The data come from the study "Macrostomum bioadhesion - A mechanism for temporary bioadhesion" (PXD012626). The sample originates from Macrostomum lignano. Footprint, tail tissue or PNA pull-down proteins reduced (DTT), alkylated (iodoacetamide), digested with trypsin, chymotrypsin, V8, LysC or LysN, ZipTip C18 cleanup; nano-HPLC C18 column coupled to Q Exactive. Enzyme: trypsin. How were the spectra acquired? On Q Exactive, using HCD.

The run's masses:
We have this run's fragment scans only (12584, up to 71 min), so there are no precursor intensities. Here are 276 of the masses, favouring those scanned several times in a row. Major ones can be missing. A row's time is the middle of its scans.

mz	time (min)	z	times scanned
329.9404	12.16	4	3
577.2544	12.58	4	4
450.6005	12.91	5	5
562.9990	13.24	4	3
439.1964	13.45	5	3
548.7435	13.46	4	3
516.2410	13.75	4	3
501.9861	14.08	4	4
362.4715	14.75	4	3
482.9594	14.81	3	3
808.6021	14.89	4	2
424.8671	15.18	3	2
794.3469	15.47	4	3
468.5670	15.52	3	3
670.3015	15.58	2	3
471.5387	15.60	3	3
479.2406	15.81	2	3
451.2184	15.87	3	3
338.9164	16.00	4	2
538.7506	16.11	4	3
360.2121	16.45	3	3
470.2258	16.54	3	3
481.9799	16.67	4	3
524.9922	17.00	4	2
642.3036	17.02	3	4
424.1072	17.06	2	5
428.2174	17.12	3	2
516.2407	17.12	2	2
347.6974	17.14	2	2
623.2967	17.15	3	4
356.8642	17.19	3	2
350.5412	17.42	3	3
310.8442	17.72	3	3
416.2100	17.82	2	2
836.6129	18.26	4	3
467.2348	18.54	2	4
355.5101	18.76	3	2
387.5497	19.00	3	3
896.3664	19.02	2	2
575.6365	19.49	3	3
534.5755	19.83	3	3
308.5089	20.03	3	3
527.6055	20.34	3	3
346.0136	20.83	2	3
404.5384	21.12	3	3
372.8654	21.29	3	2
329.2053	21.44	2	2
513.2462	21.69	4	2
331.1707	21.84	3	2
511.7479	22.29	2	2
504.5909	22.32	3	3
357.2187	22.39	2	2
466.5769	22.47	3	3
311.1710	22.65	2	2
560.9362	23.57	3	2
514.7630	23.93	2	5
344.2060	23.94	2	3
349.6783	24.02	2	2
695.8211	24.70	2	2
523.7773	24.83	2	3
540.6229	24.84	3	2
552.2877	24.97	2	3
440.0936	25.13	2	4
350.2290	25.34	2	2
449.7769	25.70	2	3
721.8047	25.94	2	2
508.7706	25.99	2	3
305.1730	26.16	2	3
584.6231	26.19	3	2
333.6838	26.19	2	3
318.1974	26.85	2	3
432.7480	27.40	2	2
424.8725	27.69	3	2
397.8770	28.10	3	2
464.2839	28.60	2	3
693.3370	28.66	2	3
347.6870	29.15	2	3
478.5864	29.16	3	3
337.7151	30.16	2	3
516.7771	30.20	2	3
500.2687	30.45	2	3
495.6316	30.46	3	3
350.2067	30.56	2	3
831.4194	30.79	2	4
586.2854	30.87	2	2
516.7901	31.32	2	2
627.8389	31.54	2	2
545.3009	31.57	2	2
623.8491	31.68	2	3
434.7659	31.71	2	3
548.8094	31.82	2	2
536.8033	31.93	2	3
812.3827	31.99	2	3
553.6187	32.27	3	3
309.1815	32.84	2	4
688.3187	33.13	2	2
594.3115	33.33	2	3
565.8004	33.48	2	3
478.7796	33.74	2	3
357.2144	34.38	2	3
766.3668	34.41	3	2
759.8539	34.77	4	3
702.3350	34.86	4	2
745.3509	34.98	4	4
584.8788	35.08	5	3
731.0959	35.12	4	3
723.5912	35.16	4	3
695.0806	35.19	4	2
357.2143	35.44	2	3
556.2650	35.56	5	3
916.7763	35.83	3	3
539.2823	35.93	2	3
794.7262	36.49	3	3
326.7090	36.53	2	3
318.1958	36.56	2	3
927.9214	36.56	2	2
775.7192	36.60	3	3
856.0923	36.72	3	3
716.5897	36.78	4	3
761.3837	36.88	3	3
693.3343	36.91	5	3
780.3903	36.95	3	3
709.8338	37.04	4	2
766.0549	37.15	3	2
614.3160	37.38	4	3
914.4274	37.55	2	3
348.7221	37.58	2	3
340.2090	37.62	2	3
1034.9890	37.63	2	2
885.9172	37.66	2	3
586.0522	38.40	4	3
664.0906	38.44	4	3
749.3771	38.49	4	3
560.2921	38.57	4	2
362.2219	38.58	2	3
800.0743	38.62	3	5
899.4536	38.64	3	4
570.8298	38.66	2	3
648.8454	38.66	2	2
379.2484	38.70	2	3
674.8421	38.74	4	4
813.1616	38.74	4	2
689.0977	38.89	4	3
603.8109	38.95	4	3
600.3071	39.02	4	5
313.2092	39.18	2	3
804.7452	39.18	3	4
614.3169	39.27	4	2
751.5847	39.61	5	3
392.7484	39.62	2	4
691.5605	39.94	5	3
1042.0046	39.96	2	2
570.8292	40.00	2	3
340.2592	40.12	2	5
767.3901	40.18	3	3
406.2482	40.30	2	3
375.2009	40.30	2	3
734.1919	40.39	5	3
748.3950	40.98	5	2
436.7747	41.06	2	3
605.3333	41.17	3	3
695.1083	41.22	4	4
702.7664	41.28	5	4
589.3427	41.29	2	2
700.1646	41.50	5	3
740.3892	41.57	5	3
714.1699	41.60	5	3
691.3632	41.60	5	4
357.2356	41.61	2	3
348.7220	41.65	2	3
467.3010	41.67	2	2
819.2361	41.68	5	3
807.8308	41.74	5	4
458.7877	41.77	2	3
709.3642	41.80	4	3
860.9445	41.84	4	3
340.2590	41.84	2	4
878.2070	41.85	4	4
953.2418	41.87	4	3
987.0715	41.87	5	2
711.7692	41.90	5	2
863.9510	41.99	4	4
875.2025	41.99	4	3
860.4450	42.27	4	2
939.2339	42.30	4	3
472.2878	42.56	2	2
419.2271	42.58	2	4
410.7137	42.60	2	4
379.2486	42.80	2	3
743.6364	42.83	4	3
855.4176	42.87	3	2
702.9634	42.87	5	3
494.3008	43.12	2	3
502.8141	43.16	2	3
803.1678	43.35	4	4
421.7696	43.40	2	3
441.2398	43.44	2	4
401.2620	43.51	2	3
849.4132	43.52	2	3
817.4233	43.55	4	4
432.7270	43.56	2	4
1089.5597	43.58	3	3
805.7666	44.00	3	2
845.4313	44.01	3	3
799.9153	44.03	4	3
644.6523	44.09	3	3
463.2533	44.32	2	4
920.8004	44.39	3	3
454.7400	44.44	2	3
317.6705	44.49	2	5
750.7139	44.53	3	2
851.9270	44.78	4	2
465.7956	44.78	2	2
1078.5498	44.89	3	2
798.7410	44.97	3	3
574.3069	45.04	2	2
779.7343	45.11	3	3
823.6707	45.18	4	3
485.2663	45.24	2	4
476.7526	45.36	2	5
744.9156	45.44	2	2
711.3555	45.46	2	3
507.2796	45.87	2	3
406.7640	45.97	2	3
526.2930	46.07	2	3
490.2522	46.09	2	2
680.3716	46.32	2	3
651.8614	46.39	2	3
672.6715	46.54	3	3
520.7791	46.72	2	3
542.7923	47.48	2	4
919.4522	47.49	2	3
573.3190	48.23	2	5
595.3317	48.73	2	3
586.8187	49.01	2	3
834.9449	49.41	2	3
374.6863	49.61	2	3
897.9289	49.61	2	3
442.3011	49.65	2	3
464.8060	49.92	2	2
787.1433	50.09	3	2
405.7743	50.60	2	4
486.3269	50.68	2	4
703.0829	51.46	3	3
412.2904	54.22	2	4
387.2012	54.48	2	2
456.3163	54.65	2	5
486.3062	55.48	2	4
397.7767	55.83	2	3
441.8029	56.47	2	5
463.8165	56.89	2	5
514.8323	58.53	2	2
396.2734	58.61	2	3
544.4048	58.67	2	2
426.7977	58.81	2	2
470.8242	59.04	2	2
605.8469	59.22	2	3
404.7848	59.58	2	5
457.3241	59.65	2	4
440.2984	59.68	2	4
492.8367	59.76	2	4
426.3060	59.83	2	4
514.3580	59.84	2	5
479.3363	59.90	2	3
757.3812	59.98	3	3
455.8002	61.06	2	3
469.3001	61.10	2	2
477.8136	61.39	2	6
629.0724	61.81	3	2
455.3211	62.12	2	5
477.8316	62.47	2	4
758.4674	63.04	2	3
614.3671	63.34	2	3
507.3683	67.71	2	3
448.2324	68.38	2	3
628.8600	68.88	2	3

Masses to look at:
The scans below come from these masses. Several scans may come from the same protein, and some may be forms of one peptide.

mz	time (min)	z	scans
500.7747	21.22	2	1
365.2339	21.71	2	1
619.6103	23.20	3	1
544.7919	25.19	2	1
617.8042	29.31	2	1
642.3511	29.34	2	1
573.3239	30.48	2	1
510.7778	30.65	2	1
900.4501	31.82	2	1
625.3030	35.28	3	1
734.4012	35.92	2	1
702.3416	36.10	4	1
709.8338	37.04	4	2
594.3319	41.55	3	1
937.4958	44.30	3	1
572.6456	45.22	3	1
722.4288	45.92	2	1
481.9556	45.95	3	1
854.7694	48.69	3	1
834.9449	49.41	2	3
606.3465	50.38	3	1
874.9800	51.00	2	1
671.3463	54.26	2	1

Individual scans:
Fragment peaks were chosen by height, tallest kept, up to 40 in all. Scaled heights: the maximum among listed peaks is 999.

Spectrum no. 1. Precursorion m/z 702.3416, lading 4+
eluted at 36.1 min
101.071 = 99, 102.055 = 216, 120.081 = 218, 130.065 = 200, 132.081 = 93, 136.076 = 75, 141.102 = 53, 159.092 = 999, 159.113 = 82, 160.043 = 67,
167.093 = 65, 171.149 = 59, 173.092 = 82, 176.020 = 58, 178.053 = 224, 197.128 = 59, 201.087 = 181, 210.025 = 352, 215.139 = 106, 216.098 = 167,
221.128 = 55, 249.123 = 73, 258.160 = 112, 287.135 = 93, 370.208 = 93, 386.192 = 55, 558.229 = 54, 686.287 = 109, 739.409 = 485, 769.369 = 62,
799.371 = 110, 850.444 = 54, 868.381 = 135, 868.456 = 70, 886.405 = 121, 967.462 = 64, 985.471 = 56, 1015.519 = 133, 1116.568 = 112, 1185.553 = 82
ID: AYH[Carbamidomethyl]EQLSVPEITNATFEPSNQM[Oxidation]VK 20%; else [Carbamidomethyl]-AYHEQLSVPEITNATFEPSNQM[Oxidation]VK 15%; else other 65%
Same sequence; the site is what is uncertain.
Fragment ions (top candidate): Imm-Q 101.071, Imm-E 102.055, Imm-F 120.081, Imm-Y 136.076, b4 558.229, b5 686.287, b6 799.371, b7 886.405, b8-H2O 967.462, b8 985.471

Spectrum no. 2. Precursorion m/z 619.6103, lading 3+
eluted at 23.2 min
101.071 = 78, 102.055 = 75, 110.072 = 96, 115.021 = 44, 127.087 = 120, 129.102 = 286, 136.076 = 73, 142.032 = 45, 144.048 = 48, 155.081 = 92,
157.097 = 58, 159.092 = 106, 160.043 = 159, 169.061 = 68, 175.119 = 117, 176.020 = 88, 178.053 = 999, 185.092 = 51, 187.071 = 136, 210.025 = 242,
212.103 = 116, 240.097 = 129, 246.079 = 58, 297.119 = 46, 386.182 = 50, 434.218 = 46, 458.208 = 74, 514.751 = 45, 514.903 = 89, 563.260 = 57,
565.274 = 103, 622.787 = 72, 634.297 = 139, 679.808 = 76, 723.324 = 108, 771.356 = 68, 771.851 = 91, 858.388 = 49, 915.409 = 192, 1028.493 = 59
ID: EGAGPSNDTLGSHAEC[Carbamidomethyl]VR 99%
Fragment ions: a1 102.055, Imm-H 110.072, int GP-CO 127.087, int GP 155.081, int PS-CO 157.097, b2-H2O 169.061, y1 175.119, int PS 185.092, b2 187.071, b3-H2O 240.097, b4-H2O 297.119, y6^2+ 386.182, y3 434.218, y8^2+ 458.208, y9^2+ 514.751, y4 563.260, y10^2+ 565.274, y11^2+ 622.787, y5 634.297, y12^2+ 679.808, y13^2+ 723.324, y6 771.356, y14^2+ 771.851, y7 858.388, y8 915.409, y9 1028.493

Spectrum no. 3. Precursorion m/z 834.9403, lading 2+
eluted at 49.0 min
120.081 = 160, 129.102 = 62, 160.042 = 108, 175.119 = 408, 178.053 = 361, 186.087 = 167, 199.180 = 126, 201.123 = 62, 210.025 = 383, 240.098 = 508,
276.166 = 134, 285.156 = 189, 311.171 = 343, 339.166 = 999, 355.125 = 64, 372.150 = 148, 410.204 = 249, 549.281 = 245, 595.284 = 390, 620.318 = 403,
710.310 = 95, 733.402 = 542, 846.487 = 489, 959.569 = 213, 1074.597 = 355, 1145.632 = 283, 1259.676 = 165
ID: [Gln->pyro-Glu]-QQVANADIILAC[Carbamidomethyl]LTR 99%
Fragment ions: y1 175.119, int AN 186.087, b2 240.098, y2 276.166, int VAN 285.156, a3 311.171, b3 339.166, int ANAD 372.150, b4 410.204, y4 549.281, b6 595.284, y5 620.318, b7 710.310, y6 733.402, y7 846.487, y8 959.569, y9 1074.597, y10 1145.632, y11 1259.676

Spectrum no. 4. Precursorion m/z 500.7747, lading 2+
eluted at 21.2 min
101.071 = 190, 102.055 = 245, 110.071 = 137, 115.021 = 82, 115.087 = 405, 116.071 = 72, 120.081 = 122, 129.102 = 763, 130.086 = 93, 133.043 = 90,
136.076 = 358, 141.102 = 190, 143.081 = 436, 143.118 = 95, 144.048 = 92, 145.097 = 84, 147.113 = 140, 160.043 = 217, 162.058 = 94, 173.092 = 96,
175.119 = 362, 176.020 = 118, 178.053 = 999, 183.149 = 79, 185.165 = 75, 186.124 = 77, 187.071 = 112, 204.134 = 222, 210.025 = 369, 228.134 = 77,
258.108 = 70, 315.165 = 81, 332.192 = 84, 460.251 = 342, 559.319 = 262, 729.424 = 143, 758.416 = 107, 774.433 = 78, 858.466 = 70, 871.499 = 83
ID: AAEGLVGAQGK 99%
Fragment ions: Imm-Q 101.071, Imm-E 102.055, a2 115.087, y1-H2O 129.102, y1-NH3 130.086, b2 143.081, y1 147.113, y2-H2O 186.124, y2 204.134, int VGA 228.134, int AEG 258.108, y3-NH3 315.165, y3 332.192, y5 460.251, y6 559.319, y8 729.424, y9 858.466

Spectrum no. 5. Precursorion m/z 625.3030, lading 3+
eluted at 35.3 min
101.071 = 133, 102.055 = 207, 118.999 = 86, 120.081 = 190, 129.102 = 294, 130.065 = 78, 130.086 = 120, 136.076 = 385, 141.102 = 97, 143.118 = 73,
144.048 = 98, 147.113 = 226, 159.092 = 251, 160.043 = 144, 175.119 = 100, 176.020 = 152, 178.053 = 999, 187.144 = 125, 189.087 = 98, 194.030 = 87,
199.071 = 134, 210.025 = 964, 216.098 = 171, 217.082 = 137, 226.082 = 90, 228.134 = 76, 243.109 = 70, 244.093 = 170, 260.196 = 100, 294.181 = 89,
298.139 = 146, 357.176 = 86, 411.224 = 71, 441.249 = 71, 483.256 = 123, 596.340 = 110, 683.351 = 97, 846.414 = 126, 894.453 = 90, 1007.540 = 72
ID: [Carbamidomethyl]-KPAEITDSEYNQFFK 35%; else KPAE[Carbamidomethyl]ITDSEYNQFFK 20%; else other 45%
Same sequence; the site is what is uncertain.
Fragment ions (top candidate): Imm-Q 101.071, Imm-E 102.055, Imm-F 120.081, y1-H2O 129.102, y1-NH3 130.086, Imm-Y 136.076, y1 147.113, y2 294.181, int PAE 298.139, int PAEI 411.224, y3 441.249, b4 483.256, b5 596.340, y5 683.351, y6 846.414

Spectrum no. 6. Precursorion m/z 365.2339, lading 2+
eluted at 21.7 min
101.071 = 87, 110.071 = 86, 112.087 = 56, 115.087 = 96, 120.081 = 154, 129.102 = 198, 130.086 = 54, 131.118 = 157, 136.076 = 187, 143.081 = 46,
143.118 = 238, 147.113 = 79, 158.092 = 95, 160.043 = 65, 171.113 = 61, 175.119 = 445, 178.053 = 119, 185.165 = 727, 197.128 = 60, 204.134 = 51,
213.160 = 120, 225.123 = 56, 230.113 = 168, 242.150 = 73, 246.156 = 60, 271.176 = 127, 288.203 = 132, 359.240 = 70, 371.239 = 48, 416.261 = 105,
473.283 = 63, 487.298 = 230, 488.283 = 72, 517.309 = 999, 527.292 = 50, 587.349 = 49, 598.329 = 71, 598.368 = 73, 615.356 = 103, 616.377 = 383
ID: LVTGALR 98%
Fragment ions: Imm-R-NH3 112.087, y1-NH3 158.092, y1 175.119, a2 185.165, b2 213.160, int TGA 230.113, int GAL 242.150, y2-NH3 271.176, y2 288.203, y3 359.240, y4 416.261, y5 517.309, y6-H2O 598.368, y6 616.377

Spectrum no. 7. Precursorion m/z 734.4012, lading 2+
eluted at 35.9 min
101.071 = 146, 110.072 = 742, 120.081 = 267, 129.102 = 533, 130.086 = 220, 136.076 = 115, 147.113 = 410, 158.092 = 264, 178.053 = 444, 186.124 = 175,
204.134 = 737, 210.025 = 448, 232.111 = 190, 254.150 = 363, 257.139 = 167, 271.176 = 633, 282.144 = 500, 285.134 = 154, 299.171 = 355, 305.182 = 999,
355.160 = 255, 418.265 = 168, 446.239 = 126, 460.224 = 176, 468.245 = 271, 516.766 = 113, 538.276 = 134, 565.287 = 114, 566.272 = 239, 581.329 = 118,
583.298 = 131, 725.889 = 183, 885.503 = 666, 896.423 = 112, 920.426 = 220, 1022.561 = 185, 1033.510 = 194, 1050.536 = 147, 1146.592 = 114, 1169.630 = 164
ID: [Carbamidomethyl]-QLFHPEQLITGK 45%; else other 55%
Fragment ions: Imm-Q 101.071, Imm-H 110.072, Imm-F 120.081, y1-H2O 129.102, y1-NH3 130.086, y1 147.113, a1 158.092, y2-H2O 186.124, y2 204.134, int FH-CO 257.139, a2 271.176, b2-NH3 282.144, int FH 285.134, b2 299.171, y3 305.182, int PEQ 355.160, y4 418.265, b3 446.239, b7-H2O^2+ 460.224, int PEQL 468.245, b8-H2O^2+ 516.766, b4-H2O 565.287, b4-NH3 566.272, int PEQLI 581.329, b4 583.298, precursor-NH3^2+ 725.889, y8 885.503, b7-NH3 920.426, y9 1022.561, b8-NH3 1033.510, b8 1050.536, b9-NH3 1146.592, y10 1169.630

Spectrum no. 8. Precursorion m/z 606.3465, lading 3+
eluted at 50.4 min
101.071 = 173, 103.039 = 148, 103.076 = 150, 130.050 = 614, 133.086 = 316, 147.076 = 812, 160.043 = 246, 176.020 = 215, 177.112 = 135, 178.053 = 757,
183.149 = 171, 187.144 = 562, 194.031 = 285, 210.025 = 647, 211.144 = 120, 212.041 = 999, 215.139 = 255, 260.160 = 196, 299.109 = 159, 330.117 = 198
ID: no peptide assigned

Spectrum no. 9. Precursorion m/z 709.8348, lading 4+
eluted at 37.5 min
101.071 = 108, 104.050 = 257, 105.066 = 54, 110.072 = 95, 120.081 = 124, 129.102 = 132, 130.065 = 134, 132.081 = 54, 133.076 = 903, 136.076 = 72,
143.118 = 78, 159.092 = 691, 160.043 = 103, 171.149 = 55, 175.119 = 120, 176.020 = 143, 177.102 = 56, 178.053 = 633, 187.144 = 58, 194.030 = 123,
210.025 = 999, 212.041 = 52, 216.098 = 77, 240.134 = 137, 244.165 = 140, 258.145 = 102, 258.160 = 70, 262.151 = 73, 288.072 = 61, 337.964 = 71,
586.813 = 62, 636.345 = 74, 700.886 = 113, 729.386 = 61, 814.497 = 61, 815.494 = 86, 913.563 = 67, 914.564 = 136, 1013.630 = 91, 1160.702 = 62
ID: no confident match

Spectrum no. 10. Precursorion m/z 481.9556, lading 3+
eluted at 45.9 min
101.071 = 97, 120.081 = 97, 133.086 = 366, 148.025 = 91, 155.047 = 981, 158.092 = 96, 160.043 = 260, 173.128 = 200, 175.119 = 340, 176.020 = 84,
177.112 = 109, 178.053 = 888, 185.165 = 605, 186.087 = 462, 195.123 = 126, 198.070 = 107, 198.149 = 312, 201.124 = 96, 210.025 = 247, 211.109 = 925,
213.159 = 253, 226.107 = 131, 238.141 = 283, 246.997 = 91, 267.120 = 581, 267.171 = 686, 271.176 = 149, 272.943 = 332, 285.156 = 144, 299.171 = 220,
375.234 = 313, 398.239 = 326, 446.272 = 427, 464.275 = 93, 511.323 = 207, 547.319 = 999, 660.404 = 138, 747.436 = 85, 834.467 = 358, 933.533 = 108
ID: LVGQIVSSITASLR 99%
Fragment ions: Imm-Q 101.071, y1-NH3 158.092, y1 175.119, a2 185.165, b2 213.159, y2-NH3 271.176, int VGQ 285.156, int GQI 299.171, y3 375.234, b4 398.239, y4 446.272, b5 511.323, y5 547.319, y6 660.404, y7 747.436, y8 834.467, y9 933.533

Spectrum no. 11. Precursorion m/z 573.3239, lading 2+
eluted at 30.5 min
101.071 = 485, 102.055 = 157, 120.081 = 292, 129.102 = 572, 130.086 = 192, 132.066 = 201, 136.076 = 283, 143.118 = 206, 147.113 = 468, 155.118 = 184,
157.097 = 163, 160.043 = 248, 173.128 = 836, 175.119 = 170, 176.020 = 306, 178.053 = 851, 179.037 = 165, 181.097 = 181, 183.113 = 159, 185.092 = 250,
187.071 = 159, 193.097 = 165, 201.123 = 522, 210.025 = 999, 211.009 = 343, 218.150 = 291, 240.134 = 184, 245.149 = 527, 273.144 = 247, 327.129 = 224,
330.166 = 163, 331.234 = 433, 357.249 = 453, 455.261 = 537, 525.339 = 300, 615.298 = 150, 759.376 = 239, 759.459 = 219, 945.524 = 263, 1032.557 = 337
ID: LSGETDLVIAK 99%
Fragment ions: Imm-E 102.055, y1-H2O 129.102, y1-NH3 130.086, y1 147.113, a2 173.128, b2-H2O 183.113, b2 201.123, y2 218.150, b3-H2O 240.134, int TDL 330.166, y3 331.234, y7 759.459, y9 945.524, y10 1032.557

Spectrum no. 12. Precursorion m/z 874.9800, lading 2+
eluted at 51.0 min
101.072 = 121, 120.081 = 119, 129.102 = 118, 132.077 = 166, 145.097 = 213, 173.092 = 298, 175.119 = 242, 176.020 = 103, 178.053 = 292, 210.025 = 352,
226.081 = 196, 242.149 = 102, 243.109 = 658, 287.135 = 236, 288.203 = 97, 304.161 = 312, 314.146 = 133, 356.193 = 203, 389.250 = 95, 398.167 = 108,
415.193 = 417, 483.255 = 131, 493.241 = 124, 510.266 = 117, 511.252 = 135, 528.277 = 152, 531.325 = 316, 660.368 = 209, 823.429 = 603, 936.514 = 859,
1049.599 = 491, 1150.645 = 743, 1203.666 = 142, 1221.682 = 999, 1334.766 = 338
ID: TANQLATILYEAATLR 99%
Fragment ions: Imm-Q 101.072, a2 145.097, b2 173.092, y1 175.119, int QL 242.149, int NQ 243.109, b3 287.135, y2 288.203, int ANQ 314.146, int NQL 356.193, y3 389.250, b4-NH3 398.167, b4 415.193, b5-H2O 510.266, b5-NH3 511.252, b5 528.277, y5 531.325, y6 660.368, y7 823.429, y8 936.514, y9 1049.599, y10 1150.645, y11-H2O 1203.666, y11 1221.682, y12 1334.766

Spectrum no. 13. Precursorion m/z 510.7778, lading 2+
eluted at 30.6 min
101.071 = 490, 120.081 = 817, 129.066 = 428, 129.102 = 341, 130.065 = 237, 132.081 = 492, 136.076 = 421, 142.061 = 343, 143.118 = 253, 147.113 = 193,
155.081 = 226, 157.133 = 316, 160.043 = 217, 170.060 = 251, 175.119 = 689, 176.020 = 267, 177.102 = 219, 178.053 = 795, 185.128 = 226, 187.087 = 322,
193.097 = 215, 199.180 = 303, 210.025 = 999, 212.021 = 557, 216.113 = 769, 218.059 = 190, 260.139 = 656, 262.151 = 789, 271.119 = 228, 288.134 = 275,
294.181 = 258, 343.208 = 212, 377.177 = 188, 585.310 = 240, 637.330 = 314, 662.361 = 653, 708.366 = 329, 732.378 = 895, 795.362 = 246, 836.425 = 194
ID: LAQAFLDSR 99%
Fragment ions: Imm-Q 101.071, Imm-F 120.081, a2 157.133, y1 175.119, b2 185.128, y2 262.151, y3 377.177, y5 637.330, y6 708.366, y7 836.425

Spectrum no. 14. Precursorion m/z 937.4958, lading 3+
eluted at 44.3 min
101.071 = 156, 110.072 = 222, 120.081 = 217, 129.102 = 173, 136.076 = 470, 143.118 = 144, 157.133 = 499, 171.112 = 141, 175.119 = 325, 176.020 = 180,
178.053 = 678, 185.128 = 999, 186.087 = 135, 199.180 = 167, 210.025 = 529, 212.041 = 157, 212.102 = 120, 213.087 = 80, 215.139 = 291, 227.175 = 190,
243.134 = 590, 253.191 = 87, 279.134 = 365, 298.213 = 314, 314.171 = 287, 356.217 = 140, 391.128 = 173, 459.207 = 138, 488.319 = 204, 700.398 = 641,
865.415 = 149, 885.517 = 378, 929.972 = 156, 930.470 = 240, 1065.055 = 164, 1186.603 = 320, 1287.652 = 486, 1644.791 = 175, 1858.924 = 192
ID: ALLEAGQGLVTIDEITGEDGKPDLTVR 90%
Fragment ions: Imm-Q 101.071, int GL-CO 143.118, a2 157.133, int GL 171.112, y1 175.119, b2 185.128, int GQ 186.087, int LL-CO 199.180, int PD 213.087, int TI 215.139, int LL 227.175, int LE 243.134, b3 298.213, int LEA 314.171, int LLE 356.217, int TIDE 459.207, y4 488.319, y6 700.398, y8 885.517, y17^2+ 929.972, y17^2+ M+1 930.470, y11 1186.603, y12 1287.652, y15 1644.791, y17 1858.924

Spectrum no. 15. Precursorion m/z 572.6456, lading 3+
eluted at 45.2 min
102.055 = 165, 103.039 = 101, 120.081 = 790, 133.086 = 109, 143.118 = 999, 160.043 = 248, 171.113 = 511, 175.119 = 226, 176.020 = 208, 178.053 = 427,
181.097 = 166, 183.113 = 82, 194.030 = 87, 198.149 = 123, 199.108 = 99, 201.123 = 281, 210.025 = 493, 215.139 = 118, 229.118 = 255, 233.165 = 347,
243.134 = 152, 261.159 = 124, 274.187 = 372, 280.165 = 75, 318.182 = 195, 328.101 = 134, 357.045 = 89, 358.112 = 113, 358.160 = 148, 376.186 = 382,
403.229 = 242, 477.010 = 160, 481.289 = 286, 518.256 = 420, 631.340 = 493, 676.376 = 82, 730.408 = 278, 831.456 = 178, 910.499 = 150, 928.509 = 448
ID: AVFIDLEPTVIDEVR 99%
Fragment ions: Imm-E 102.055, Imm-F 120.081, a2 143.118, b2 171.113, y1 175.119, int PT-H2O 181.097, int TV-H2O 183.113, int PT 199.108, int TV 201.123, int LE-CO 215.139, int ID 229.118, int FI-CO 233.165, int LE 243.134, int FI 261.159, y2 274.187, b3 318.182, int DLE 358.160, int FID 376.186, y3 403.229, y4 518.256, y5 631.340, y6 730.408, y7 831.456, y8-H2O 910.499, y8 928.509

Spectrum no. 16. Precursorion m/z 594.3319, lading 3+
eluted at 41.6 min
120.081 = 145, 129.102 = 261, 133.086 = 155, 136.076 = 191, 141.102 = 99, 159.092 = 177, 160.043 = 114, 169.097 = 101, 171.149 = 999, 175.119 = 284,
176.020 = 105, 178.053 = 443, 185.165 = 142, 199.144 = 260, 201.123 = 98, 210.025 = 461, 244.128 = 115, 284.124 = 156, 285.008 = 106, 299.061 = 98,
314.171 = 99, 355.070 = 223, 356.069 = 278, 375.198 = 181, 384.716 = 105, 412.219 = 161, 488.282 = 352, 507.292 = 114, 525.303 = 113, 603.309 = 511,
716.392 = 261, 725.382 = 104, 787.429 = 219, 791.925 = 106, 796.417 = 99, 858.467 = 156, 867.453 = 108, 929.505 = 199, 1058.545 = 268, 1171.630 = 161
ID: VVPADKLEAAALDLAER 99%
Fragment ions: int PA-CO 141.102, int PA 169.097, a2 171.149, y1 175.119, b2 199.144, int DK 244.128, int PAD 284.124, int LEA 314.171, y3 375.198, int PADK 412.219, y4 488.282, int PADKL 525.303, y5 603.309, y6 716.392, y7 787.429, y15^2+ 791.925, y8 858.467, y9 929.505, y10 1058.545, y11 1171.630

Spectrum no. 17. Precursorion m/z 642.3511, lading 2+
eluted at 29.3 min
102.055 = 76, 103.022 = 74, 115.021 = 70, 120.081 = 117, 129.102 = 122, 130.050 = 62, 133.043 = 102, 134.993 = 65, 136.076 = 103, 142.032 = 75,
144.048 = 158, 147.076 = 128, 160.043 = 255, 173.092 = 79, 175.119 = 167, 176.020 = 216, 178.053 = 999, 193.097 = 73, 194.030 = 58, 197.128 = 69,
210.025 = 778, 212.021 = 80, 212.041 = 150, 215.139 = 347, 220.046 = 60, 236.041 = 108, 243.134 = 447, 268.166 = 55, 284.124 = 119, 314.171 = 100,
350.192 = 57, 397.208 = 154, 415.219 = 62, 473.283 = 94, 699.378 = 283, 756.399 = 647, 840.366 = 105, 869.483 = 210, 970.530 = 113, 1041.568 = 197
ID: LEATLGPEAVQR 99%
Fragment ions: Imm-E 102.055, y1 175.119, a2 215.139, b2 243.134, int LGP 268.166, int GPE 284.124, b3 314.171, y6^2+ 350.192, b4-H2O 397.208, b4 415.219, y4 473.283, y6 699.378, y7 756.399, y8 869.483, y9 970.530, y10 1041.568

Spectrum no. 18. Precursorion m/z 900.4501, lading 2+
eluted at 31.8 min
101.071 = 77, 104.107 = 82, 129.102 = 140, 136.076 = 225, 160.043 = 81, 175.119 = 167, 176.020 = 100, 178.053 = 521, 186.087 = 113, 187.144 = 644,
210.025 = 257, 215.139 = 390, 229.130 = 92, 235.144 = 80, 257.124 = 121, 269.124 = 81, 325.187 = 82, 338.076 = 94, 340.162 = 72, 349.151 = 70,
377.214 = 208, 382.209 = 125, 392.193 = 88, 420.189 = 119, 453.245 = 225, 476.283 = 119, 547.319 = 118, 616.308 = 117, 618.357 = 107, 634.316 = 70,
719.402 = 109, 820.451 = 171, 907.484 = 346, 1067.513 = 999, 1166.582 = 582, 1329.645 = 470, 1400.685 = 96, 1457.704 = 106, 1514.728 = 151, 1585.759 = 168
ID: TLAGGAYVC[Carbamidomethyl]STTAAVTTR 99%
Fragment ions: Imm-Y 136.076, y1 175.119, int AGG 186.087, a2 187.144, b2 215.139, int AGGA 257.124, b4-H2O 325.187, int GGAY 349.151, y3 377.214, b5-H2O 382.209, b6-H2O 453.245, y4 476.283, y5 547.319, b7-H2O 616.308, y6 618.357, b7 634.316, y7 719.402, y8 820.451, y9 907.484, y10 1067.513, y11 1166.582, y12 1329.645, y13 1400.685, y14 1457.704, y15 1514.728, y16 1585.759

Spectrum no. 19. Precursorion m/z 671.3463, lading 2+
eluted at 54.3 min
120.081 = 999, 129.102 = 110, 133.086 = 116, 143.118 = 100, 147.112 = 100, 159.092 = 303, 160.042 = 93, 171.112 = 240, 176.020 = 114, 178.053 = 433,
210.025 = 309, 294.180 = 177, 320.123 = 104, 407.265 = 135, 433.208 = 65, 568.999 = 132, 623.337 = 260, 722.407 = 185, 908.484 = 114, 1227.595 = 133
ID: IGFDWVTDLFK selected as M+1 99%
Fragment ions: Imm-F 120.081, y1-H2O 129.102, a2 143.118, y1 147.112, Imm-W 159.092, b2 171.112, y2 294.180, int GFD 320.123, y3 407.265, b4 433.208, y5 623.337, y6 722.407, y7 908.484, y10 1227.595

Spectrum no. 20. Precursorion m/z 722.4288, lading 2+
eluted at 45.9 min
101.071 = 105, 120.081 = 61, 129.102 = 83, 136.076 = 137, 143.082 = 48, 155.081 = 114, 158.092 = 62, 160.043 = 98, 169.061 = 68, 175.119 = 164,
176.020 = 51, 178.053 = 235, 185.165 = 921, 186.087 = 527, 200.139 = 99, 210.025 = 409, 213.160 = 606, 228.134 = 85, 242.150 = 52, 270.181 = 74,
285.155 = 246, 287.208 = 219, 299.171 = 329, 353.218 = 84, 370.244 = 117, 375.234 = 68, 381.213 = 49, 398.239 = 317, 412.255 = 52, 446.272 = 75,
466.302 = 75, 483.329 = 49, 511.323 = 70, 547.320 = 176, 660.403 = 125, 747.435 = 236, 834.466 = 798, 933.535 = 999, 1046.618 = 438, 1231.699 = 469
The same neutral mass as scan 10, in a different charge state and at about the same time. The peaks in common include that scan's y1, y3, y4, y5, y6, y7, y8 and y9.
ID: LVGQIVSSITASLR 99%
Fragment ions: Imm-Q 101.071, y1-NH3 158.092, y1 175.119, a2 185.165, int GQ 186.087, b2 213.160, int QI 242.150, b3 270.181, int VGQ 285.155, int GQI 299.171, a4 370.244, y3 375.234, b4-NH3 381.213, b4 398.239, y4 446.272, a5 483.329, b5 511.323, y5 547.320, y6 660.403, y7 747.435, y8 834.466, y9 933.535, y10 1046.618, y12 1231.699

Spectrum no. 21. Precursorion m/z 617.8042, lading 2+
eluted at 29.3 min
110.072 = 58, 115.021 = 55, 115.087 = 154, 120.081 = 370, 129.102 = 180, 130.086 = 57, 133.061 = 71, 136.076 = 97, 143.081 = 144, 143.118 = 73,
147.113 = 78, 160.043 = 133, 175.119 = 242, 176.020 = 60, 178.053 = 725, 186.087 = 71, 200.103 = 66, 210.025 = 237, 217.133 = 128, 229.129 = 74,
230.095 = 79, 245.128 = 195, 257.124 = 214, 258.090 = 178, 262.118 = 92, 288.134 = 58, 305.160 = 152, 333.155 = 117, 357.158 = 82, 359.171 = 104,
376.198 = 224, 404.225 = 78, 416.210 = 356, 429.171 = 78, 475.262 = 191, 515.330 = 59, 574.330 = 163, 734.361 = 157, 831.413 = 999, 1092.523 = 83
ID: AAGGFPC[Carbamidomethyl]VAATGR 99%
Fragment ions: a2 115.087, Imm-F 120.081, b2 143.081, y1 175.119, int AGG 186.087, b3 200.103, int FP-CO 217.133, a4 229.129, int PC[Carbamidomethyl]-CO 230.095, int FP 245.128, b4 257.124, int PC[Carbamidomethyl] 258.090, int GGF 262.118, int AGGF 333.155, int PC[Carbamidomethyl]V 357.158, y7-NH3^2+ 359.171, y4 404.225, y8^2+ 416.210, y5 475.262, y6 574.330, y7 734.361, y8 831.413, y11 1092.523

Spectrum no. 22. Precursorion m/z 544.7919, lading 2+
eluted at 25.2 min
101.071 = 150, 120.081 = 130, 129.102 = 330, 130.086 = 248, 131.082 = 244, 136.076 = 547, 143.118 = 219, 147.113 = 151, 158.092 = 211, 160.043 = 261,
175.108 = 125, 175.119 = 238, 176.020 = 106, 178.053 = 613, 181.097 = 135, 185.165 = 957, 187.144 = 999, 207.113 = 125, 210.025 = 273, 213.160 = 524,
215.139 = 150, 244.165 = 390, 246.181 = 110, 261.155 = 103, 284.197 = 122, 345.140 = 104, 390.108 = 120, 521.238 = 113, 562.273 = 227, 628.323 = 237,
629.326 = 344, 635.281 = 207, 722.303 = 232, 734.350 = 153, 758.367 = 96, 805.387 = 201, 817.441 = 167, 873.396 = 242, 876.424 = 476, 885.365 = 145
ID: VLAAVNC[Carbamidomethyl]DVK 99%
Fragment ions: y1-H2O 129.102, y1-NH3 130.086, y1 147.113, a2 185.165, b2 213.160, y2 246.181, b3 284.197, int NC[Carbamidomethyl]D 390.108, y4 521.238, y5 635.281, y6 734.350, y7 805.387, y8 876.424

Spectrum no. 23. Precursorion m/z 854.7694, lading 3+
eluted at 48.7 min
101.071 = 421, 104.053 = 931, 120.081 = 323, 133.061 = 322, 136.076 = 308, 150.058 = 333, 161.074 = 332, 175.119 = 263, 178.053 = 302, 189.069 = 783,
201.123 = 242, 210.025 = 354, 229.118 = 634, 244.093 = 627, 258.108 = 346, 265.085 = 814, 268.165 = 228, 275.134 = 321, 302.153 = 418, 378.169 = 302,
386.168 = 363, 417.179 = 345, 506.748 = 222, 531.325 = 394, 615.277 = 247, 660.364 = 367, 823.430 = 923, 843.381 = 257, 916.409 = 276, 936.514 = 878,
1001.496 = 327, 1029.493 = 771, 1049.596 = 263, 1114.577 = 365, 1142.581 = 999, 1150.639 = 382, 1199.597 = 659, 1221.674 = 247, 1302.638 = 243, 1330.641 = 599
ID: AADQPDDKSTAQLATILYEAATLR 90%
Fragment ions: Imm-Q 101.071, Imm-Y 136.076, y1 175.119, b3 258.108, b4 386.168, y5 531.325, y6 660.364, y7 823.430, y8 936.514, y9 1049.596, y10 1150.639, y11 1221.674

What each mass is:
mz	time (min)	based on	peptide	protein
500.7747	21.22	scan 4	AAEGLVGAQGK	Uncharacterized protein (A0A267FBG5)
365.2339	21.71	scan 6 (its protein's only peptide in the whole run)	LVTGALR	LisH domain-containing protein (A0A1I8HKJ2) (rests on one peptide)
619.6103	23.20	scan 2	EGAGPSNDTLGSHAEC[Carbamidomethyl]VR	DUF1330 domain-containing protein (A0A1I8IW70)
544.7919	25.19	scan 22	VLAAVNC[Carbamidomethyl]DVK	Uncharacterized protein (A0A267FBG5)
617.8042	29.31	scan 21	AAGGFPC[Carbamidomethyl]VAATGR	DUF1330 domain-containing protein (A0A1I8IW70)
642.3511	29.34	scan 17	LEATLGPEAVQR	Methionine adenosyltransferase 2 subunit beta (A0A1I8FXB9)
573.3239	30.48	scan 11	LSGETDLVIAK	Uncharacterized protein (A0A267GML3)
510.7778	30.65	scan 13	LAQAFLDSR	Dipeptidyl peptidase 3 (A0A1I8HAG1)
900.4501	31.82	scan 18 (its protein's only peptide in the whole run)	TLAGGAYVC[Carbamidomethyl]STTAAVTTR	Ribosomal protein L37a (A0A267F9T5) (rests on one peptide)
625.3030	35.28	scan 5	[Carbamidomethyl]-KPAEITDSEYNQFFK (only a guess)	Histidine kinase/HSP90-like ATPase domain-containing protein (A0A267DKT5), if the peptide is right
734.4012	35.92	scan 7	[Carbamidomethyl]-QLFHPEQLITGK (only a guess)	a variant or close relative of Tubulin alpha chain (A0A267EEU7), if the peptide is right
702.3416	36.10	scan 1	AYH[Carbamidomethyl]EQLSVPEITNATFEPSNQM[Oxidation]VK (only a guess)	a variant or close relative of Tubulin alpha chain (A0A267EEU7), if the peptide is right
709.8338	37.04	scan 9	unassigned	-
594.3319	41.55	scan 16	VVPADKLEAAALDLAER	Probable enoyl-CoA hydratase, mitochondrial (A0A267EPY1)
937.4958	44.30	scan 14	ALLEAGQGLVTIDEITGEDGKPDLTVR	Dipeptidyl peptidase 3 (A0A1I8HAG1)
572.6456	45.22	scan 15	AVFIDLEPTVIDEVR	a variant or close relative of Tubulin alpha chain (A0A267EEU7)
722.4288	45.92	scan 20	LVGQIVSSITASLR	a variant or close relative of Tubulin alpha chain (A0A267EEU7)
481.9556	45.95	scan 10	LVGQIVSSITASLR	a variant or close relative of Tubulin alpha chain (A0A267EEU7)
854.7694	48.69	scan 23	AADQPDDKSTAQLATILYEAATLR	a variant or close relative of Histidine kinase/HSP90-like ATPase domain-containing protein (A0A267DKT5)
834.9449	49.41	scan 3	[Gln->pyro-Glu]-QQVANADIILAC[Carbamidomethyl]LTR	DUF1330 domain-containing protein (A0A1I8IW70)
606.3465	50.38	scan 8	unassigned	-
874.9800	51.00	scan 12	TANQLATILYEAATLR	Histidine kinase/HSP90-like ATPase domain-containing protein (A0A267DKT5)
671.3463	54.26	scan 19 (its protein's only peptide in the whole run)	IGFDWVTDLFK selected as M+1	Uncharacterized protein (A0A267GFN8) (rests on one peptide)

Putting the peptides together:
- Scans 2, 3 and 21: 3 peptides of DUF1330 domain-containing protein (A0A1I8IW70). These scans cover residues 127-157 and 198-212 of its 214 residues.
- Scans 4 and 22: 2 peptides of Uncharacterized protein (BOX15_Mlig025167g1, A0A267FBG5). These scans cover residues 350-370 of its 426 residues.
- Scans 10, 15 and 20: 2 peptides of Tubulin alpha chain (BOX15_Mlig020414g1, A0A267EEU7) or of its close relatives. Scans 1 and 7 may belong here too.
- Scans 12 and 23: 2 peptides of Histidine kinase/HSP90-like ATPase domain-containing protein (BOX15_Mlig026879g2, A0A267DKT5) or of its close relatives. Scan 5 may belong here too.
- Scans 13 and 14: 2 peptides of Dipeptidyl peptidase 3 (A0A1I8HAG1). These scans cover residues 359-385 and 680-688 of its 1499 residues.